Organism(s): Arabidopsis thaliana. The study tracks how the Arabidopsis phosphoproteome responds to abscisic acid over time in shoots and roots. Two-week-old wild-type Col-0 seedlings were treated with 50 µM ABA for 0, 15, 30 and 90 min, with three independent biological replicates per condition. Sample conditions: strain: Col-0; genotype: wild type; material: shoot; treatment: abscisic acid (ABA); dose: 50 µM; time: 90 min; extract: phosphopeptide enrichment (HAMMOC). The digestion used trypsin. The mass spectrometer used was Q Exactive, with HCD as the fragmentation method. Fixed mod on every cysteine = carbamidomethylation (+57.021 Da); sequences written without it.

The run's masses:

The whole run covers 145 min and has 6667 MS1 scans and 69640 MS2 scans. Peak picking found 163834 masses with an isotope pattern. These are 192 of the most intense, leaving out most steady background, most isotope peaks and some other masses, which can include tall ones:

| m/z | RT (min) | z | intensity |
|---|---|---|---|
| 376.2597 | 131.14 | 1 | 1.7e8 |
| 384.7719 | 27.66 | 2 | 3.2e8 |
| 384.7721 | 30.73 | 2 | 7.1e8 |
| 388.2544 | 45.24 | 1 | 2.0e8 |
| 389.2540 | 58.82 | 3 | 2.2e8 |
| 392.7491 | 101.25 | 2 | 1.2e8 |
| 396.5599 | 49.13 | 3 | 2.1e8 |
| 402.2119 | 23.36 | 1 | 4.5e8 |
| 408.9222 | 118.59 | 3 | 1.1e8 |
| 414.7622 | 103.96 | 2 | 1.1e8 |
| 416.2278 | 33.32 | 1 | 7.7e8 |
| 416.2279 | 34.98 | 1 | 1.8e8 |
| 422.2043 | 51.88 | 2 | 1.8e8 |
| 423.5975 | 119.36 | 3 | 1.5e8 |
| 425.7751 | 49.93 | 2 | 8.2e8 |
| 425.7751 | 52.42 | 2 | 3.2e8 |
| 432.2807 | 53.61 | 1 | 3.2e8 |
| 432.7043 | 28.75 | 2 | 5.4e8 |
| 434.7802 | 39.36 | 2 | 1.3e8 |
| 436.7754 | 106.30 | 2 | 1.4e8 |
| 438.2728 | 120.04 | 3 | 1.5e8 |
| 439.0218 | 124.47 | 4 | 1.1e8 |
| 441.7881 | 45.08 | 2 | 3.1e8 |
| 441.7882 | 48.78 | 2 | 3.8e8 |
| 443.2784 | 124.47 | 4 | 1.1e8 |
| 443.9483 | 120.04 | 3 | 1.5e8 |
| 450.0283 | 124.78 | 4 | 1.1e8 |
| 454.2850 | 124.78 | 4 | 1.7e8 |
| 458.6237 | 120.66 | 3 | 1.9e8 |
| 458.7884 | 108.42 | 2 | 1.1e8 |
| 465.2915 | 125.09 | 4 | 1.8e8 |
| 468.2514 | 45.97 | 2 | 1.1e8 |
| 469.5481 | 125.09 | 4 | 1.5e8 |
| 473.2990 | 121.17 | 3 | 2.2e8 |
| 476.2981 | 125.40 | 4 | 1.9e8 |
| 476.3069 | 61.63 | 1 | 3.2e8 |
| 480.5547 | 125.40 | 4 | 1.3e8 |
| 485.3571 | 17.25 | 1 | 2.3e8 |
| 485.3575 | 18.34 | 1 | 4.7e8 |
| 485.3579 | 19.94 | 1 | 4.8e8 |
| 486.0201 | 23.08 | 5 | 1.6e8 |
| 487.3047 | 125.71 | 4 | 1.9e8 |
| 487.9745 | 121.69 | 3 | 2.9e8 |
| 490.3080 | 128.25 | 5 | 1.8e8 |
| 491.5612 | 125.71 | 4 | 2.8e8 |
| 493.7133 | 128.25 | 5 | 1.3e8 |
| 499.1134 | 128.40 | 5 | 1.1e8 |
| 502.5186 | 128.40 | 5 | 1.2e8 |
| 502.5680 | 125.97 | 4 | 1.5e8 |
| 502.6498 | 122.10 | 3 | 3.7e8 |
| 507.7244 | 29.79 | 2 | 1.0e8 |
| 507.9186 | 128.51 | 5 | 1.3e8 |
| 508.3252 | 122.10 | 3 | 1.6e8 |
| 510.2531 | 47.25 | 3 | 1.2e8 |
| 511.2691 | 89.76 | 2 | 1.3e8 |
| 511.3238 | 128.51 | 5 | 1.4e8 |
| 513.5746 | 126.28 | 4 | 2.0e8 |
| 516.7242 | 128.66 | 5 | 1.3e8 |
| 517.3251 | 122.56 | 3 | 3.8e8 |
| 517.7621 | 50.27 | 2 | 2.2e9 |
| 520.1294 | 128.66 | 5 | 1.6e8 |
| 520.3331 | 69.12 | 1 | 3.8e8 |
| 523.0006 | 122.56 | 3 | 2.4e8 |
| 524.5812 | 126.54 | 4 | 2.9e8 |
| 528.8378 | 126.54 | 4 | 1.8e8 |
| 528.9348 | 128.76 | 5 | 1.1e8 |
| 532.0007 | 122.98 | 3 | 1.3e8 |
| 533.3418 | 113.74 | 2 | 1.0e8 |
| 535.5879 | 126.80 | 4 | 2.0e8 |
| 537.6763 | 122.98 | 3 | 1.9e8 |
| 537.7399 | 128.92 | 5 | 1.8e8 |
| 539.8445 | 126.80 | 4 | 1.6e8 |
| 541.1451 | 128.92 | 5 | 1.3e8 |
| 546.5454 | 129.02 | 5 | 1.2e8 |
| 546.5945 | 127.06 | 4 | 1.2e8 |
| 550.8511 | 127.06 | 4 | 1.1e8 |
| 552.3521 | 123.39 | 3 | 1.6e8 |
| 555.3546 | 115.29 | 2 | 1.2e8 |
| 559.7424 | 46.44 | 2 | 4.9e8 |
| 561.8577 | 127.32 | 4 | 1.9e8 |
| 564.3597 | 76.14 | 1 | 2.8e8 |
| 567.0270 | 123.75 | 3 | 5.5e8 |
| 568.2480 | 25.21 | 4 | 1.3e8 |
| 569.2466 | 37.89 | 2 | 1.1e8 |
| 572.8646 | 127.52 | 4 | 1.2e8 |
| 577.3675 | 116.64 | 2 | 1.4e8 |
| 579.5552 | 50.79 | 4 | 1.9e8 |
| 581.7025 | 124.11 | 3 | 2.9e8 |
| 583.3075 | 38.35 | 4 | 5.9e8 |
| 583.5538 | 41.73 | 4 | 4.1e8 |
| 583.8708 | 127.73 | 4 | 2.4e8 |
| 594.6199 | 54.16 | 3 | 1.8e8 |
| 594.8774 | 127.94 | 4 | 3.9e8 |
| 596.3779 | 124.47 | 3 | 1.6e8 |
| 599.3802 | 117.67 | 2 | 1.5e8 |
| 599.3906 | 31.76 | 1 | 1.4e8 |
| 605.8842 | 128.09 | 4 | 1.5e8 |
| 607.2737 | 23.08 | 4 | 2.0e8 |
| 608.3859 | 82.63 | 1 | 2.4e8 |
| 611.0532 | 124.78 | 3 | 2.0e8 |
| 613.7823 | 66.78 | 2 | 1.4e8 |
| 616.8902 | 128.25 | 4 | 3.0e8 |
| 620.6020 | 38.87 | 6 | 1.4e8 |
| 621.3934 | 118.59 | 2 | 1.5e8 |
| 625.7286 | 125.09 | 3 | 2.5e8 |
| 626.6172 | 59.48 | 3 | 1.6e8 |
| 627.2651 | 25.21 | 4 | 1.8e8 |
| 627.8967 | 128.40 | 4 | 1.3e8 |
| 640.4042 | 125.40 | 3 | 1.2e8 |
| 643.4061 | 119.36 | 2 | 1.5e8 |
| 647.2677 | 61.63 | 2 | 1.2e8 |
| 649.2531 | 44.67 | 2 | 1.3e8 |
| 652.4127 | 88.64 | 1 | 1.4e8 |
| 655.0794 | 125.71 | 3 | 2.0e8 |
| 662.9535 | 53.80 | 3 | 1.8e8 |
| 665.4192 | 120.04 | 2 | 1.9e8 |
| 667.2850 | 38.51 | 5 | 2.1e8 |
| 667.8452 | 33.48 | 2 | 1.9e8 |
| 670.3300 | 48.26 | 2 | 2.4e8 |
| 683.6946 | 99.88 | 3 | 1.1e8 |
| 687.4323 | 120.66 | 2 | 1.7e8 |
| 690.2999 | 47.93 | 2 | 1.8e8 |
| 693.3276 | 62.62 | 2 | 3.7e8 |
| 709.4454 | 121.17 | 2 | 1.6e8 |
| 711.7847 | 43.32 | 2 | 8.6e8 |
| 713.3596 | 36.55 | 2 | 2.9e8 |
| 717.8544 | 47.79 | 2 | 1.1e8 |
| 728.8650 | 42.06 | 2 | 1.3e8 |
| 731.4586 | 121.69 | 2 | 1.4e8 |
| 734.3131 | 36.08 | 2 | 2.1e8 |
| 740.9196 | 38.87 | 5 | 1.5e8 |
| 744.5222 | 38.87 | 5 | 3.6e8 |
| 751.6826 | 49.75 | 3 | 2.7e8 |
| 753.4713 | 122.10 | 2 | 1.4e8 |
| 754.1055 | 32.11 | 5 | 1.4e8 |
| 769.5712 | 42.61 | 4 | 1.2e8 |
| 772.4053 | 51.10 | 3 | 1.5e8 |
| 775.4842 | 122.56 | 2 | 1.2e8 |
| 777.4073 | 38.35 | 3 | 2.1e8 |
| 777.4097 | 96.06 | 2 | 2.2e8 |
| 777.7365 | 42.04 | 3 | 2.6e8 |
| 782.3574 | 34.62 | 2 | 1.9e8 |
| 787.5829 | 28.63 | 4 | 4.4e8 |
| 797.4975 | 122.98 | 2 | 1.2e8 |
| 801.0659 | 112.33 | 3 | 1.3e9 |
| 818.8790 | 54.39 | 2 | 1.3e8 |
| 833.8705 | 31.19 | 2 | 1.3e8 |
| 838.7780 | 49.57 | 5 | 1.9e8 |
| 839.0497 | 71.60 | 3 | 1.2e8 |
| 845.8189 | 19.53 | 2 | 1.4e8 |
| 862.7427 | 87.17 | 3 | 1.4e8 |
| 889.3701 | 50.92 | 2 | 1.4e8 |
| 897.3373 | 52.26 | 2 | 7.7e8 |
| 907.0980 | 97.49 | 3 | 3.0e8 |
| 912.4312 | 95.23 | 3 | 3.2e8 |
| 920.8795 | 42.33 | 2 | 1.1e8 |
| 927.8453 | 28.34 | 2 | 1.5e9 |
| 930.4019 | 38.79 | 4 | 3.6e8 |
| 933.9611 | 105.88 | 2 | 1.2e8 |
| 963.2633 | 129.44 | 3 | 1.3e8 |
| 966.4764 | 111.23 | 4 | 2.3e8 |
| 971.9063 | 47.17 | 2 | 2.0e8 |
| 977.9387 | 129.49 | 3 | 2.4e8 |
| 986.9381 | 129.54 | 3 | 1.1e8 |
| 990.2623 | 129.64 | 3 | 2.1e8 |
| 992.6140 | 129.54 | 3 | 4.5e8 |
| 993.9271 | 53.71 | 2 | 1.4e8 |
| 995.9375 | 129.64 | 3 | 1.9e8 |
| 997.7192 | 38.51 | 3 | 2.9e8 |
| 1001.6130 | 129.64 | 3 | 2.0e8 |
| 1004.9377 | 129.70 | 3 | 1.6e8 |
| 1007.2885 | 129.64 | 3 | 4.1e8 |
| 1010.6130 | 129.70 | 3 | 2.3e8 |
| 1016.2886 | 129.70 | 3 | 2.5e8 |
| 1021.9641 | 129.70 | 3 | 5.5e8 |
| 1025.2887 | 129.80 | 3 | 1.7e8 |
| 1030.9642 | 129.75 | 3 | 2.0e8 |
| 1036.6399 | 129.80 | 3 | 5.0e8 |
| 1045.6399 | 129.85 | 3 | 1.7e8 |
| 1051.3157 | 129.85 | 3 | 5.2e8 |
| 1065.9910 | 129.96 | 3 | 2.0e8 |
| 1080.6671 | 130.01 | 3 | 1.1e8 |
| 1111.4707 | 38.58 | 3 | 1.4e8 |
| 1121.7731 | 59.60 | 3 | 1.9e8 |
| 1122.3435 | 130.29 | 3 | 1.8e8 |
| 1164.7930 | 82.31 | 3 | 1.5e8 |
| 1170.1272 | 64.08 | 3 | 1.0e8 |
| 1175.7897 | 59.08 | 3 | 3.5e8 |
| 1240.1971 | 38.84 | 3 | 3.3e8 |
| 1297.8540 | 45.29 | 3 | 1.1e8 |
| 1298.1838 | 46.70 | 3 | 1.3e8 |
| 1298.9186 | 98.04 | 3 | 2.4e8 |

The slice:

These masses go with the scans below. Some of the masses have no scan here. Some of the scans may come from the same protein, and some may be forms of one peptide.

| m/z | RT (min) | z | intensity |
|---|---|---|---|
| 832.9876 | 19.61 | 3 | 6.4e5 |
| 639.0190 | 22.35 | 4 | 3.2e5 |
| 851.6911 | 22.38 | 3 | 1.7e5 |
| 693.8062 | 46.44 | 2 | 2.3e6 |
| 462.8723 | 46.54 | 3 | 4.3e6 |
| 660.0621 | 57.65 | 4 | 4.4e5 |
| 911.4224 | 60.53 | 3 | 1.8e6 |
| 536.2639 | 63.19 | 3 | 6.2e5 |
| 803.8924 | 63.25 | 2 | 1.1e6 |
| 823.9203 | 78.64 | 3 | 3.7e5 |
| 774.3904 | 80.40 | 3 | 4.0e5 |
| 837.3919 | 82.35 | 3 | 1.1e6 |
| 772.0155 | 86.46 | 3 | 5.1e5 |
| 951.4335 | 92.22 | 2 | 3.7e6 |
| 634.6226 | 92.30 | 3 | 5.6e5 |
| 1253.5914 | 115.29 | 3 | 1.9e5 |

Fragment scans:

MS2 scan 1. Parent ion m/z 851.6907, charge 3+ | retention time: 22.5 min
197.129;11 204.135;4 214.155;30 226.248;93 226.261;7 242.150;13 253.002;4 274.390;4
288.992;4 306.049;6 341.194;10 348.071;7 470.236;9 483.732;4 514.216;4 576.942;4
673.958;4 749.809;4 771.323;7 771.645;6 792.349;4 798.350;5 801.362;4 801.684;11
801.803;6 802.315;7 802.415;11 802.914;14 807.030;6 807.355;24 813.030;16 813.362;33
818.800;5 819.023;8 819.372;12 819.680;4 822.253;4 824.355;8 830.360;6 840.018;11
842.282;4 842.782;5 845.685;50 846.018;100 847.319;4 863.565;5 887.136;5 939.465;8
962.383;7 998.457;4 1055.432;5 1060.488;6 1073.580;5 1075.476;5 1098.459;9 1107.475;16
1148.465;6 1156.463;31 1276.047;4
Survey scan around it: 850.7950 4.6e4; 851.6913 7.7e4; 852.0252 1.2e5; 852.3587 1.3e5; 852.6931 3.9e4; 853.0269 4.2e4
Marked peaks:
m/z 204.135: y2
m/z 214.155: a2
m/z 242.150: b2
m/z 341.194: y3
m/z 470.236: y9 2+
m/z 514.216: b5-NH3
m/z 798.350: y15-H3PO4 2+
m/z 830.360: p-CH4SO 3+
m/z 845.685: p-H2O 3+
m/z 846.018: p-NH3 3+
m/z 939.465: y9
m/z 962.383: y17 2+
m/z 1055.432: y19 2+
m/z 1107.475: y21-H3PO4 2+
m/z 1156.463: y21 2+
Best hit: QISDSVTEHM[Oxidation]ESSS[Phospho]PSGNKDHGK, 55% or QISDSVTEHM[Oxidation]ES[Phospho]SSPSGNKDHGK, 15% or QISDSVTEHM[Oxidation]ESS[Phospho]SPSGNKDHGK, 15% or QISDSVT[Phospho]EHM[Oxidation]ESSSPSGNKDHGK, 5%
Positional isomers that this scan does not fully resolve.

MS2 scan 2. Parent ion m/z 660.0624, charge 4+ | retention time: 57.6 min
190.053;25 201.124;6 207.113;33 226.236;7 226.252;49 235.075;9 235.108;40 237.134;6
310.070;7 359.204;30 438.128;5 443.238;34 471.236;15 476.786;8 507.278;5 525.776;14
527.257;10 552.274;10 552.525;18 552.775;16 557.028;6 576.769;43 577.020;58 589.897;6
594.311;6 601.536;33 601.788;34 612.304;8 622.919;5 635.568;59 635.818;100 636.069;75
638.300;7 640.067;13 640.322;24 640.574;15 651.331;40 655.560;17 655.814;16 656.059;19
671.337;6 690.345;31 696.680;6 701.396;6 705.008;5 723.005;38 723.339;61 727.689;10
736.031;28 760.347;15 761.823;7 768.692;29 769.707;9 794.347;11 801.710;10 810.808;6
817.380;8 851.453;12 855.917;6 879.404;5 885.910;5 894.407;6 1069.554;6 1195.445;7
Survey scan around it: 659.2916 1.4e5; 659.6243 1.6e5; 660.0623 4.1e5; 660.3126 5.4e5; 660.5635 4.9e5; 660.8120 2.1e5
Marked peaks:
m/z 207.113: a2
m/z 235.108: b2
m/z 359.204: y3
m/z 443.238: a4
m/z 471.236: b4
m/z 476.786: y9-H3PO4 2+
m/z 525.776: y9 2+
m/z 527.257: y13 3+
m/z 576.769: y20 4+
m/z 577.020: y20 4+ isotope
m/z 601.536: y21 4+
m/z 601.788: y21 4+ isotope
m/z 635.568: p-H3PO4 4+
m/z 635.818: p-H3PO4 4+ isotope
m/z 636.069: p-H3PO4 4+ 2nd isotope
m/z 638.300: y22 4+
m/z 655.560: p-H2O 4+
m/z 655.814: p-H2O 4+ isotope
m/z 656.059: p-H2O 4+ 2nd isotope
m/z 723.005: y19 3+
m/z 723.339: y19 3+ isotope
m/z 760.347: b20 3+
m/z 768.692: y20 3+
m/z 794.347: b14 2+
m/z 801.710: y21 3+
m/z 879.404: b16 2+
Best hit: SFVHGCGVVDREEDAVVVRS[Phospho]PSR, 90%

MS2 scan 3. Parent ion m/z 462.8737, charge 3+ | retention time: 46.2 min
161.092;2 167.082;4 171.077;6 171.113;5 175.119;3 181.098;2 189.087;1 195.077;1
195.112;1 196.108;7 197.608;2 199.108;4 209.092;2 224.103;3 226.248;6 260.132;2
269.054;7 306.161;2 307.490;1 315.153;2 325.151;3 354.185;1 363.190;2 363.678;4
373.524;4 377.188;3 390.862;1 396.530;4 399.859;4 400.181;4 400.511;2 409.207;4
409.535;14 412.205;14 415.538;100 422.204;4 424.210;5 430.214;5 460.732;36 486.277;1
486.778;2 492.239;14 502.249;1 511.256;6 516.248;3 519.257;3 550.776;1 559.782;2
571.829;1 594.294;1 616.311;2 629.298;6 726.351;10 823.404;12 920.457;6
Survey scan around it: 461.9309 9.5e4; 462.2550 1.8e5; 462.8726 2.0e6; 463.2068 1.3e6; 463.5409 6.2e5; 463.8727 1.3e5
Marked peaks:
m/z 171.077: b2-H3PO4
m/z 175.119: y1
m/z 269.054: b2
m/z 306.161: y2
m/z 315.153: y4 2+
m/z 363.678: y5 2+
m/z 373.524: y9 3+
m/z 412.205: y6 2+
m/z 430.214: p-H3PO4 3+
m/z 460.732: y7 2+
m/z 492.239: y3
m/z 502.249: y8-H2O 2+
m/z 511.256: y8 2+
m/z 550.776: y9-H2O 2+
m/z 559.782: y9 2+
m/z 594.294: y10-H3PO4 2+
m/z 629.298: y4
m/z 726.351: y5
m/z 823.404: y6
m/z 920.457: y7
Best hit: TS[Phospho]PTPPPHWMR, 95%

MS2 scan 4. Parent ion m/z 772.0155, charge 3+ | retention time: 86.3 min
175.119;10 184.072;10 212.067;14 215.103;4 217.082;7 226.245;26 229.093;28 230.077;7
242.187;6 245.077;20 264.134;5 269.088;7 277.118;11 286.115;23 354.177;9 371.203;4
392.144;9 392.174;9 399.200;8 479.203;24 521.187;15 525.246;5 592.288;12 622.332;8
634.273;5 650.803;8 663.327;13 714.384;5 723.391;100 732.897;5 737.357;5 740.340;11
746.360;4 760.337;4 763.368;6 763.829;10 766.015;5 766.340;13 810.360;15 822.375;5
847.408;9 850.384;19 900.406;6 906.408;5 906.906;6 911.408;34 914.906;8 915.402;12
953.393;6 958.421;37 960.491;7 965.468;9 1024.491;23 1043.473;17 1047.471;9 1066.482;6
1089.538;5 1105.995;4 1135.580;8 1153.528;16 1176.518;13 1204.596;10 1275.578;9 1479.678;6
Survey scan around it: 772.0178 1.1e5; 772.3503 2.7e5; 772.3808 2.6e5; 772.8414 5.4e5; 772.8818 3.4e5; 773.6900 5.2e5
Marked peaks:
m/z 212.067: b2-NH3
m/z 229.093: b2
m/z 269.088: b3-NH3
m/z 286.115: b3
m/z 371.203: a4
m/z 399.200: b4
m/z 740.340: y13 2+
m/z 766.015: p-H2O 3+
m/z 766.340: p-NH3 3+
m/z 850.384: y15 2+
m/z 900.406: y8
m/z 914.906: y16 2+
m/z 915.402: y16 2+ isotope
m/z 958.421: y17 2+
m/z 1043.473: y19 2+
m/z 1047.471: y9
m/z 1176.518: y10
m/z 1275.578: y11
m/z 1479.678: y13
Best hit: NNGLSEGYGFVEFESHDVADK, 99%
Likely co-fragmented peptide: DEFELTM[Oxidation]ALSGCR [z=2] - y1 175.119, b2 245.077, b3 392.144, y3 392.174, y4 479.203, b4 521.187, y5 592.288, b5 634.273, y6 663.327, y7 810.360, y8 911.408, b8 953.393, y9 1024.491, b9 1066.482, y10 1153.528

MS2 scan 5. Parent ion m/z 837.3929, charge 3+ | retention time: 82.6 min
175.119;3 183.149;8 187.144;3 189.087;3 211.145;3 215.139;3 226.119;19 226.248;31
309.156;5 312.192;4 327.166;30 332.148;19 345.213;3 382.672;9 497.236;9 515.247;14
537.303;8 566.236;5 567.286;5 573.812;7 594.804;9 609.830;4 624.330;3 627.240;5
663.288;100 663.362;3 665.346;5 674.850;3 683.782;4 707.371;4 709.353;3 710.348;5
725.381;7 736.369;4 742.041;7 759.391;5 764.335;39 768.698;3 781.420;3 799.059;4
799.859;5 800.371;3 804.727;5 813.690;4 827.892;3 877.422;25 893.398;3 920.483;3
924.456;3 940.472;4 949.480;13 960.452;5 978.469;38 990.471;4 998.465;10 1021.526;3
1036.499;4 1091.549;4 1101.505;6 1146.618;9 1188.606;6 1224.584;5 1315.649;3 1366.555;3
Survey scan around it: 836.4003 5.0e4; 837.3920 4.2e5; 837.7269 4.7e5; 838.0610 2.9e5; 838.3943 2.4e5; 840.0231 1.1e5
Marked peaks:
m/z 175.119: y1
m/z 183.149: int(PI-CO)
m/z 187.144: int(IT-CO)
m/z 189.087: b2
m/z 211.145: int(PI)
m/z 215.139: int(IT)
m/z 226.119: int(PQ)
m/z 309.156: int(TPQ-H2O)
m/z 312.192: int(TPI)
m/z 327.166: int(TPQ)
m/z 332.148: y6 2+
m/z 382.672: y7 2+
m/z 497.236: b5-H2O
m/z 515.247: b5
m/z 537.303: int(PQTPI)
m/z 566.236: y5
m/z 594.804: y11 2+
m/z 663.288: y6
m/z 707.371: b7-H2O
m/z 725.381: b7
m/z 764.335: y7
m/z 804.727: p-H3PO4 3+
m/z 877.422: y8
m/z 893.398: y17 2+
m/z 949.480: y19-H3PO4 2+
m/z 960.452: y9-H2O
m/z 978.469: y9
m/z 998.465: y19 2+
m/z 1091.549: y10
m/z 1188.606: y11
m/z 1224.584: b13-H3PO4
Best hit: STPQTPISTNAGS[Phospho]PITLTPSGSCR, 65% or STPQTPIS[Phospho]TNAGSPITLTPSGSCR, 10% or STPQTPIST[Phospho]NAGSPITLTPSGSCR, 10%
Positional isomers that this scan does not fully resolve.

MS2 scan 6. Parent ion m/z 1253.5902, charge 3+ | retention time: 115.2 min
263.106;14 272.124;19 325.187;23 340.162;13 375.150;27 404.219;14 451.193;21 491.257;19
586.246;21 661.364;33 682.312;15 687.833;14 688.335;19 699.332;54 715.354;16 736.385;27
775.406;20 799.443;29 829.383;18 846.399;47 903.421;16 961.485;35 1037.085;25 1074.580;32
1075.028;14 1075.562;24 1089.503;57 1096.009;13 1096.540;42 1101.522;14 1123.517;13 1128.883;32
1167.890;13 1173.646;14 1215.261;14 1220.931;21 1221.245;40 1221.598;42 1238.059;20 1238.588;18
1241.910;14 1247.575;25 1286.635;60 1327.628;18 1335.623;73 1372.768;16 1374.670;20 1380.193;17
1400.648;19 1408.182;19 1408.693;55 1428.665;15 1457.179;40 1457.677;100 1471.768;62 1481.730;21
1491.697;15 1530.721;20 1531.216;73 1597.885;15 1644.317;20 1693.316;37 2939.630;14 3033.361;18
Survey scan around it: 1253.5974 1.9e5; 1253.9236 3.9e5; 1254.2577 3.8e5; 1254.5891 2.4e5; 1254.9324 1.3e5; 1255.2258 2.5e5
Marked peaks:
m/z 325.187: int(PNL)
m/z 375.150: b4
m/z 404.219: y4
m/z 491.257: y5
m/z 586.246: b6
m/z 661.364: y7
m/z 682.312: b7-NH3
m/z 699.332: b7
m/z 715.354: int(PNLFGW)
m/z 736.385: y15 2+
m/z 775.406: y8
m/z 829.383: b8-NH3
m/z 846.399: b8
m/z 903.421: b9
m/z 961.485: y9
m/z 1074.580: y10
m/z 1089.503: b10
m/z 1123.517: y22 2+
m/z 1173.646: y11
m/z 1220.931: p-H3PO4 3+
m/z 1247.575: p-H2O 3+
m/z 1286.635: y26-H3PO4 2+
m/z 1335.623: y26 2+
m/z 1408.182: y28-H3PO4 2+
m/z 1408.693: y28-H3PO4 2+ isotope
m/z 1428.665: y27 2+
m/z 1457.179: y28 2+
m/z 1457.677: y28 2+ isotope
m/z 1471.768: y15
m/z 1481.730: y29-H3PO4 2+
m/z 1530.721: y29 2+
Best hit: ASTDPNLFGWPVVEHGGPMQS[Phospho]PGGSVLWNGISTGAR, 90%

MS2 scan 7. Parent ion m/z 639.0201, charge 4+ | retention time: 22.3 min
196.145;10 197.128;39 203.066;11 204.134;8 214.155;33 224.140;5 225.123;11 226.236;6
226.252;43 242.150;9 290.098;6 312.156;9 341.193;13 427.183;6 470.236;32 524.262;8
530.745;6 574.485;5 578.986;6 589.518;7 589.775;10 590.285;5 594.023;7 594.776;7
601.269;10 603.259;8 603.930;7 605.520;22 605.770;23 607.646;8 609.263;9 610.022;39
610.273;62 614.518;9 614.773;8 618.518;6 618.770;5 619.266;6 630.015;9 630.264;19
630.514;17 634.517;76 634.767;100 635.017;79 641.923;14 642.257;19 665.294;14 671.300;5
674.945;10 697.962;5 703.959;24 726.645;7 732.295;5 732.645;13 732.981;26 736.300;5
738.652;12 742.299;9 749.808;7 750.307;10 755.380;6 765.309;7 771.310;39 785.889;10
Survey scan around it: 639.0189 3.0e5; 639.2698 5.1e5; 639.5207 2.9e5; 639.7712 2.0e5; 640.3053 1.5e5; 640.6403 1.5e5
Marked peaks:
m/z 204.134: y2
m/z 214.155: a2
m/z 224.140: b2-H2O
m/z 225.123: b2-NH3
m/z 242.150: b2
m/z 312.156: b3-NH3
m/z 341.193: y3
m/z 427.183: b4-NH3
m/z 470.236: y9 2+
m/z 634.517: p-H2O 4+
m/z 634.767: p-NH3 4+
m/z 635.017: p-NH3 4+ isotope
m/z 703.959: y19 3+
m/z 742.299: y20 3+
m/z 755.380: y7
m/z 771.310: y21 3+
Best hit: QISDS[Phospho]VTEHM[Oxidation]ESSSPSGNKDHGK, 40% or QISDSVT[Phospho]EHM[Oxidation]ESSSPSGNKDHGK, 15% or QISDSVTEHM[Oxidation]ESSS[Phospho]PSGNKDHGK, 15% or QISDSVTEHM[Oxidation]ES[Phospho]SSPSGNKDHGK, 10%
Positional isomers that this scan does not fully resolve.

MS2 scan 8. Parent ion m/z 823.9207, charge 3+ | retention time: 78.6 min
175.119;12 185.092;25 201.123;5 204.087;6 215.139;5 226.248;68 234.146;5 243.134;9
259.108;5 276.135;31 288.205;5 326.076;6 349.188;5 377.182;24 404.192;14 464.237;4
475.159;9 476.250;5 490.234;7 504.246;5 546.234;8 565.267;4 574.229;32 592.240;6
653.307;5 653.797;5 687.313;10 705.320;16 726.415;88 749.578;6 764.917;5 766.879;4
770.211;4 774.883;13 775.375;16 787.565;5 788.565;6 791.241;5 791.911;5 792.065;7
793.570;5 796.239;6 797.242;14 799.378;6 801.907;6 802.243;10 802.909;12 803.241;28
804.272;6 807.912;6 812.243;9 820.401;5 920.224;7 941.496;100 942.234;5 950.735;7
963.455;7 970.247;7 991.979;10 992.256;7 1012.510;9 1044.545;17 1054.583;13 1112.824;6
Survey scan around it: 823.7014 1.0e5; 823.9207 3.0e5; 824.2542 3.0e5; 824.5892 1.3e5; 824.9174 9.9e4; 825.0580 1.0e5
Marked peaks: none made
Best hit: not identified

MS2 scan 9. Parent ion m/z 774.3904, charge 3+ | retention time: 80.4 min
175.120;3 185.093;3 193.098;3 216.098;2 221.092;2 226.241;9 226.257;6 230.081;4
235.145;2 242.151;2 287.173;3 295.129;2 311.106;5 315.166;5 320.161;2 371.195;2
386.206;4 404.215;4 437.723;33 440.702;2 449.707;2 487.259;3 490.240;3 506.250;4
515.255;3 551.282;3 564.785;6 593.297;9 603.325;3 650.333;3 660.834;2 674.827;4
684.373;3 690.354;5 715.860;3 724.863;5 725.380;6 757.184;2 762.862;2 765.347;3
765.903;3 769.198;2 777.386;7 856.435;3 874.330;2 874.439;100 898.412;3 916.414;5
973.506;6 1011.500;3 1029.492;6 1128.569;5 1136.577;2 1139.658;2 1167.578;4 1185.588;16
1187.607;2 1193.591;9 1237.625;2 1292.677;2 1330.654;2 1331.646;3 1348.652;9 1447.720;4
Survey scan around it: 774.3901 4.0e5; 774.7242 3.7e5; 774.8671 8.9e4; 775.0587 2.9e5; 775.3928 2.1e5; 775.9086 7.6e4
Marked peaks:
m/z 175.120: y1
m/z 185.093: int(PS)
m/z 193.098: int(GY-CO)
m/z 216.098: b3
m/z 221.092: int(GY)
m/z 287.173: a4
m/z 315.166: b4
m/z 320.161: int(VGY)
m/z 371.195: int(VPSS)
m/z 386.206: b5
m/z 437.723: y8 2+
m/z 487.259: y9 2+
m/z 490.240: y4
m/z 603.325: y5
m/z 690.354: y6
m/z 777.386: y7
m/z 856.435: y8-H2O
m/z 874.439: y8
m/z 898.412: b11-H2O
m/z 916.414: b11
m/z 973.506: y9
m/z 1029.492: b12
m/z 1128.569: b13
m/z 1136.577: y10
m/z 1167.578: b14-H2O
m/z 1185.588: b14
m/z 1193.591: y11
m/z 1330.654: b15-H2O
m/z 1348.652: b15
m/z 1447.720: b16
Best hit: TGGVAGGNQSSIVGYVPSSLSNNR, 99%

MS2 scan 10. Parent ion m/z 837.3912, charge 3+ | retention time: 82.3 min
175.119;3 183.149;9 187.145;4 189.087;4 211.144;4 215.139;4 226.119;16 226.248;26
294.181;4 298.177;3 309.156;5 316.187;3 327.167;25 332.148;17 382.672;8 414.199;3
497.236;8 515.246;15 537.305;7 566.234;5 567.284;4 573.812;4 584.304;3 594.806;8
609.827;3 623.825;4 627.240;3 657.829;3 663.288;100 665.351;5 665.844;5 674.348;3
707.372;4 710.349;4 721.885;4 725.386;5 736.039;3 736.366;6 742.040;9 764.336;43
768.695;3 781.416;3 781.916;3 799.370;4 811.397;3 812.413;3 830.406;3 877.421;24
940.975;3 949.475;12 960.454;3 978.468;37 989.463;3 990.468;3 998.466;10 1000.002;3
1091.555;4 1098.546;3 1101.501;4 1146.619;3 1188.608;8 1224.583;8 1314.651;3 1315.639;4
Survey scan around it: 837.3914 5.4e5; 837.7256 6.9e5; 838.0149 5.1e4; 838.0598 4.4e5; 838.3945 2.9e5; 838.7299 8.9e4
Marked peaks:
m/z 175.119: y1
m/z 183.149: int(PI-CO)
m/z 187.145: int(IT-CO)
m/z 189.087: b2
m/z 211.144: int(PI)
m/z 215.139: int(IT)
m/z 226.119: int(PQ)
m/z 298.177: int(PIS)
m/z 309.156: int(TPQ-H2O)
m/z 316.187: int(TLT)
m/z 327.167: int(TPQ)
m/z 332.148: y6 2+
m/z 382.672: y7 2+
m/z 414.199: b4
m/z 497.236: b5-H2O
m/z 515.246: b5
m/z 537.305: int(PQTPI)
m/z 566.234: y5
m/z 584.304: int(PISTNA)
m/z 594.806: y11 2+
m/z 657.829: y13-H3PO4 2+
m/z 663.288: y6
m/z 707.372: b7-H2O
m/z 725.386: b7
m/z 764.336: y7
m/z 812.413: b8
m/z 877.421: y8
m/z 949.475: y19-H3PO4 2+
m/z 960.454: y9-H2O
m/z 978.468: y9
m/z 989.463: y19-H2O 2+
m/z 998.466: y19 2+
m/z 1000.002: y20-H3PO4 2+
m/z 1091.555: y10
m/z 1098.546: b11
m/z 1188.608: y11
m/z 1224.583: b13-H3PO4
m/z 1314.651: y13-H3PO4
Best hit: STPQTPISTNAGS[Phospho]PITLTPSGSCR, 99%

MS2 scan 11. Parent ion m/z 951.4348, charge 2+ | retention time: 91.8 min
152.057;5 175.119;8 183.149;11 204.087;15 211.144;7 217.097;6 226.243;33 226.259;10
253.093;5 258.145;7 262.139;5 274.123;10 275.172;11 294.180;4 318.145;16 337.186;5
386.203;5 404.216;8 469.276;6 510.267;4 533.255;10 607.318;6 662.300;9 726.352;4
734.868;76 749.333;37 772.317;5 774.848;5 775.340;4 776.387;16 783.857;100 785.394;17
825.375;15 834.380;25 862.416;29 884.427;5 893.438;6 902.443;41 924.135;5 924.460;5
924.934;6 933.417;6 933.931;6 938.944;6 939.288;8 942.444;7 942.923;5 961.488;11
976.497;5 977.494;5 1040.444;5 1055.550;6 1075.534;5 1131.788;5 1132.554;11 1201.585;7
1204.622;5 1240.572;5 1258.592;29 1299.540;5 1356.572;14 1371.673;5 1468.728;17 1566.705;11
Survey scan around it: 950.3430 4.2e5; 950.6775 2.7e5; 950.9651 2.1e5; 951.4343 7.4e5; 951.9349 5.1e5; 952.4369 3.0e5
Marked peaks:
m/z 183.149: int(PL-CO)
m/z 211.144: int(PL)
m/z 217.097: b2-H2O
m/z 258.145: y2-NH3
m/z 275.172: y2
m/z 318.145: b3-H2O
m/z 386.203: y3-H2O
m/z 404.216: y3
m/z 533.255: y4
m/z 662.300: y5
m/z 734.868: y14-H3PO4 2+
m/z 749.333: y6
m/z 774.848: y14-H2O 2+
m/z 775.340: y14-NH3 2+
m/z 783.857: y14 2+
m/z 785.394: y15-H3PO4 2+
m/z 825.375: y15-H2O 2+
m/z 834.380: y15 2+
m/z 862.416: y7
m/z 902.443: p-H3PO4 2+
m/z 942.923: p-NH3 2+
m/z 961.488: y8
m/z 1040.444: b10
m/z 1055.550: b11-H3PO4
m/z 1075.534: y9
m/z 1132.554: y10
m/z 1201.585: y11-H3PO4
m/z 1240.572: b12
m/z 1258.592: y12-H3PO4
m/z 1299.540: y11
m/z 1356.572: y12
m/z 1371.673: y13-H3PO4
m/z 1468.728: y14-H3PO4
m/z 1566.705: y14
Best hit: FSTPLGS[Phospho]GNVLSEEEQK, 99%

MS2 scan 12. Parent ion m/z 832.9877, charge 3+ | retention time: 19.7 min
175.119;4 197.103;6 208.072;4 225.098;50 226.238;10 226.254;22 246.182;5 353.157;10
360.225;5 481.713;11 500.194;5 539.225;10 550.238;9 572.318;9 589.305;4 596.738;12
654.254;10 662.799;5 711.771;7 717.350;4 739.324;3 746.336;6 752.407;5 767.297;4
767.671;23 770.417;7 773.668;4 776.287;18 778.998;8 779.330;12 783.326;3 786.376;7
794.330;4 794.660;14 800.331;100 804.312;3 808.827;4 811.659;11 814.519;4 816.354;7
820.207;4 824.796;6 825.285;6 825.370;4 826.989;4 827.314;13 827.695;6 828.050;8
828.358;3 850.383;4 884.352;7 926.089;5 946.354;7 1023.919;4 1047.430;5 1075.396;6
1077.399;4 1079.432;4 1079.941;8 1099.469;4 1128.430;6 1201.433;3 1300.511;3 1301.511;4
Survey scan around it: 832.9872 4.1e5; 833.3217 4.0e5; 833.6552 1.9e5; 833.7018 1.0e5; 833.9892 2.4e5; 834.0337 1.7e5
Marked peaks:
m/z 197.103: a2
m/z 225.098: b2
m/z 246.182: y2
m/z 353.157: b3
m/z 360.225: y3
m/z 500.194: b4
m/z 550.238: y9 2+
m/z 662.799: y12-H3PO4 2+
m/z 717.350: y6
m/z 767.297: y13-H2O 2+
m/z 786.376: y7-H3PO4
m/z 800.331: p-H3PO4 3+
m/z 811.659: p-CH4SO 3+
m/z 826.989: p-H2O 3+
m/z 827.314: p-NH3 3+
m/z 884.352: y7
m/z 946.354: b8
m/z 1023.919: y18-H3PO4 2+
m/z 1075.396: b9
m/z 1077.399: b19-H3PO4 2+
m/z 1099.469: y9
m/z 1128.430: y19-NH3 2+
m/z 1201.433: b11-H3PO4
m/z 1300.511: b12-H3PO4
m/z 1301.511: b12-H3PO4 isotope
Best hit: SHQM[Oxidation]CSAQEGS[Phospho]VSKS[Phospho]NNENVK, 85% or SHQM[Oxidation]CSAQEGSVS[Phospho]KS[Phospho]NNENVK, 10%
Positional isomers that this scan does not fully resolve.

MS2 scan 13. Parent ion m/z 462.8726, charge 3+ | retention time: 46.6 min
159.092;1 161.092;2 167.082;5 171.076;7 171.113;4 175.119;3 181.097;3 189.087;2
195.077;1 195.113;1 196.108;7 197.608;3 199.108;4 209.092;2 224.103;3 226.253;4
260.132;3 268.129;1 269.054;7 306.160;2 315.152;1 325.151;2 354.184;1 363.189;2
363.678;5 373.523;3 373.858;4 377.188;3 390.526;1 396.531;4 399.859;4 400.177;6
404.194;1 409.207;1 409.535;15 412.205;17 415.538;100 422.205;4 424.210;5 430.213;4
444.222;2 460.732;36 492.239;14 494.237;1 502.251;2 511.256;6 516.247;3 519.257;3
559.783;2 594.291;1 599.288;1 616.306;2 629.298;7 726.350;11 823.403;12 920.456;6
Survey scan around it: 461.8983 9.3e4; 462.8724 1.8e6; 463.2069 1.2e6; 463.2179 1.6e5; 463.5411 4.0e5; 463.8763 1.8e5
Same precursor as scan 3 and at about the same time. Shared peaks include that scan's y5 2+, y6, y6 2+, y7, y7 2+, y8 2+, y9 2+ and y9 3+.
Marked peaks:
m/z 159.092: imm. W
m/z 171.076: b2-H3PO4
m/z 171.113: int(PT-CO)
m/z 175.119: y1
m/z 181.097: int(PT-H2O)
m/z 195.113: int(PP)
m/z 199.108: int(PT)
m/z 268.129: b3-H3PO4
m/z 269.054: b2
m/z 306.160: y2
m/z 315.152: y4 2+
m/z 363.678: y5 2+
m/z 373.523: y9 3+
m/z 373.858: y9 3+ isotope
m/z 412.205: y6 2+
m/z 430.213: p-H3PO4 3+
m/z 460.732: y7 2+
m/z 492.239: y3
m/z 502.251: y8-H2O 2+
m/z 511.256: y8 2+
m/z 559.783: y9 2+
m/z 594.291: y10-H3PO4 2+
m/z 629.298: y4
m/z 726.350: y5
m/z 823.403: y6
m/z 920.456: y7
Best hit: TS[Phospho]PTPPPHWMR, 98%

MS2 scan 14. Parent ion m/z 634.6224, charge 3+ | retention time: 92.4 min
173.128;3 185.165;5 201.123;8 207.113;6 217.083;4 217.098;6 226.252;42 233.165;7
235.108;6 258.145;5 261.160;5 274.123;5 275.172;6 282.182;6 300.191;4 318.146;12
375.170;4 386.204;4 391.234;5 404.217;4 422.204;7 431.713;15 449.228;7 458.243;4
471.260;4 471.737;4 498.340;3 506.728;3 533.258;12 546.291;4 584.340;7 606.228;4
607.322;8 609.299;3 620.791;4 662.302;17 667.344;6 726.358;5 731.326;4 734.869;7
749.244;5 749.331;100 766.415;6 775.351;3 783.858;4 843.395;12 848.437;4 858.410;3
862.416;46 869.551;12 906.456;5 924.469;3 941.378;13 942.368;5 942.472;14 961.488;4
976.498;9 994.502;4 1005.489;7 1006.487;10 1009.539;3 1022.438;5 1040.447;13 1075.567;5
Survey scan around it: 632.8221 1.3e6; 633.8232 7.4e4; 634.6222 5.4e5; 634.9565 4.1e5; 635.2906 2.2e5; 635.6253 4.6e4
Same neutral mass as scan 11, in a different charge state. The peaks in common include scan 11's y2, y3, y4, y5, y6, y7, y8 and y14 2+.
Marked peaks:
m/z 173.128: int(LS-CO)
m/z 201.123: int(LS)
m/z 207.113: a2
m/z 217.083: int(SE)
m/z 217.098: b2-H2O
m/z 235.108: b2
m/z 258.145: y2-NH3
m/z 275.172: y2
m/z 282.182: int(VLS-H2O)
m/z 300.191: int(VLS)
m/z 318.146: b3-H2O
m/z 375.170: y6 2+
m/z 386.204: y3-H2O
m/z 404.217: y3
m/z 431.713: y7 2+
m/z 533.258: y4
m/z 546.291: b5
m/z 606.228: int(PLGS[Phospho]GN)
m/z 662.302: y5
m/z 731.326: y6-H2O
m/z 734.869: y14-H3PO4 2+
m/z 749.331: y6
m/z 775.351: y14-NH3 2+
m/z 783.858: y14 2+
m/z 843.395: b9-H3PO4
m/z 862.416: y7
m/z 941.378: b9
m/z 942.472: b10-H3PO4
m/z 961.488: y8
m/z 1022.438: b10-H2O
m/z 1040.447: b10
Best hit: FSTPLGS[Phospho]GNVLSEEEQK, 98%

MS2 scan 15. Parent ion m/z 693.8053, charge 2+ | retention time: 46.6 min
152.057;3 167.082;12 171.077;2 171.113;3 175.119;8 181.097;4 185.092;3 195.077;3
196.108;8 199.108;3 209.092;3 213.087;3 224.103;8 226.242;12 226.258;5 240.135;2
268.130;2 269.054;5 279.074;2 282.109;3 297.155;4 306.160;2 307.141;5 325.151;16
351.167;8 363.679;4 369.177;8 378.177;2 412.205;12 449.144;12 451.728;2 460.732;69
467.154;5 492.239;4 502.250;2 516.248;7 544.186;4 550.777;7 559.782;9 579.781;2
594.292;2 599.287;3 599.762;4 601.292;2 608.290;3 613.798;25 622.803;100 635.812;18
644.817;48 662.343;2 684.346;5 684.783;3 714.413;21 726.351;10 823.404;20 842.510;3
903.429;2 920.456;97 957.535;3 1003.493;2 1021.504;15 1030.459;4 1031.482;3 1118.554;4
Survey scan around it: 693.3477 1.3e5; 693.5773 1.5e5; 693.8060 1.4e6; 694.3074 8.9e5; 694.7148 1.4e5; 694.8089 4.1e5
The same neutral mass as scan 13, in a different charge state and at about the same time. Shared peaks include that scan's y3, y5, y5 2+, y6, y6 2+, y7, y7 2+ and y9 2+.
Marked peaks:
m/z 171.077: b2-H3PO4
m/z 171.113: int(PT-CO)
m/z 175.119: y1
m/z 181.097: int(PT-H2O)
m/z 199.108: int(PT)
m/z 268.130: b3-H3PO4
m/z 269.054: b2
m/z 306.160: y2
m/z 363.679: y5 2+
m/z 369.177: b4-H3PO4
m/z 412.205: y6 2+
m/z 449.144: b4-H2O
m/z 460.732: y7 2+
m/z 467.154: b4
m/z 492.239: y3
m/z 502.250: y8-H2O 2+
m/z 550.777: y9-H2O 2+
m/z 559.782: y9 2+
m/z 594.292: y10-H3PO4 2+
m/z 644.817: p-H3PO4 2+
m/z 726.351: y5
m/z 823.404: y6
m/z 903.429: y7-NH3
m/z 920.456: y7
m/z 1003.493: y8-H2O
m/z 1021.504: y8
m/z 1118.554: y9
Best hit: TS[Phospho]PTPPPHWMR, 98%

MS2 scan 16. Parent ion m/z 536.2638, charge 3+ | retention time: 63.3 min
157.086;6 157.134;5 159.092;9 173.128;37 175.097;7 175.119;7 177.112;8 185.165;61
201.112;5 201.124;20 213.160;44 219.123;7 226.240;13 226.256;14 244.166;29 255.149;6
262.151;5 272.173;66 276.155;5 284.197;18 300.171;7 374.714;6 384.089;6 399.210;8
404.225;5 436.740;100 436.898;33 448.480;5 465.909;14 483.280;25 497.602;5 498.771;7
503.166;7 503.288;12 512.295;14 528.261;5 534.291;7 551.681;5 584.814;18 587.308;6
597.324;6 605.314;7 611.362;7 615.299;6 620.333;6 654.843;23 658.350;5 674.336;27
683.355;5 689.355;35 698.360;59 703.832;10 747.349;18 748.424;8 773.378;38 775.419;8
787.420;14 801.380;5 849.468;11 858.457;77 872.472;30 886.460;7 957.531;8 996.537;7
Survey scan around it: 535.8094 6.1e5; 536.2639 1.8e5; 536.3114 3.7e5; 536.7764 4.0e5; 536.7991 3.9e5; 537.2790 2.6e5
Marked peaks:
m/z 173.128: a2
m/z 175.119: y1
m/z 201.124: b2
m/z 262.151: y2
m/z 374.714: y6 2+
m/z 399.210: y3
m/z 498.771: y8 2+
m/z 512.295: y4
m/z 534.291: y9 2+
m/z 584.814: y10 2+
m/z 611.362: y5
m/z 620.333: y11 2+
m/z 654.843: y12-H3PO4 2+
m/z 698.360: y13-H3PO4 2+
m/z 703.832: y12 2+
m/z 747.349: y13 2+
m/z 748.424: y6
m/z 849.468: y7
m/z 996.537: y8
Best hit: ISS[Phospho]ATAFTHVLHSR, 99%
Likely co-fragmented peptide: IVAISLDDPK [z=2] - b2 213.160, y2 244.166, b3 284.197, y5 587.308, y6 674.336, y7 787.420, y8 858.457, y9 957.531

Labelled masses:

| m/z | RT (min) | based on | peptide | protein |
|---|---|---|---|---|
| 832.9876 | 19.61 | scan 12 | SHQM[Oxidation]CSAQEGS[Phospho]VSKS[Phospho]NNENVK (site uncertain) | At1g30440 |
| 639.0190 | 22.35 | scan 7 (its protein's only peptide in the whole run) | QISDS[Phospho]VTEHM[Oxidation]ESSSPSGNKDHGK (only a guess) | MI domain-containing protein (A0A178USV4), if the peptide is right (rests on one peptide) |
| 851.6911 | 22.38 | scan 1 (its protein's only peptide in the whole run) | QISDSVTEHM[Oxidation]ESSS[Phospho]PSGNKDHGK (site uncertain) | MI domain-containing protein (A0A178USV4) (rests on one peptide) |
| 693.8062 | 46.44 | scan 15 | TS[Phospho]PTPPPHWMR | RBP47C |
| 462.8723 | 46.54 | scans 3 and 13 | TS[Phospho]PTPPPHWMR | RBP47C |
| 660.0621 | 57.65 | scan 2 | SFVHGCGVVDREEDAVVVRS[Phospho]PSR | E2FA |
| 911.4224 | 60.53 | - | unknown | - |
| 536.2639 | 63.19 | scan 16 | ISS[Phospho]ATAFTHVLHSR | UP3 |
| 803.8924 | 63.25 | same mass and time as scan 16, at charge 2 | ISS[Phospho]ATAFTHVLHSR | UP3 |
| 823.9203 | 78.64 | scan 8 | unknown | - |
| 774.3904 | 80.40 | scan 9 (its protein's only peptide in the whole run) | TGGVAGGNQSSIVGYVPSSLSNNR | CALS9 (rests on one peptide) |
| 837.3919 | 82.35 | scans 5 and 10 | STPQTPISTNAGS[Phospho]PITLTPSGSCR | E2FA |
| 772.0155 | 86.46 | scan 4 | NNGLSEGYGFVEFESHDVADK | RBP47C |
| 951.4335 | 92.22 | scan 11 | FSTPLGS[Phospho]GNVLSEEEQK | At1g30440 |
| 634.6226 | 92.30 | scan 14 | FSTPLGS[Phospho]GNVLSEEEQK | At1g30440 |
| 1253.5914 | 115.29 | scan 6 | ASTDPNLFGWPVVEHGGPMQS[Phospho]PGGSVLWNGISTGAR | At1g30440 |

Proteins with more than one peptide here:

- Scans 2, 5 and 10: 2 peptides of Transcription factor E2FA (E2FA, Q9FNY0). These scans cover residues 72-94 and 144-167 of its 485 residues.
- Scans 3, 4, 13 and 15: 2 peptides of Polyadenylate-binding protein RBP47C (RBP47C, Q9SX79). These scans cover residues 43-53 and 139-159 of its 432 residues.
- Scans 6, 11, 12 and 14: 3 peptides of BTB/POZ domain-containing protein At1g30440 (At1g30440, Q9S9Q9). These scans cover residues 172-207, 273-289 and 621-641 of its 665 residues.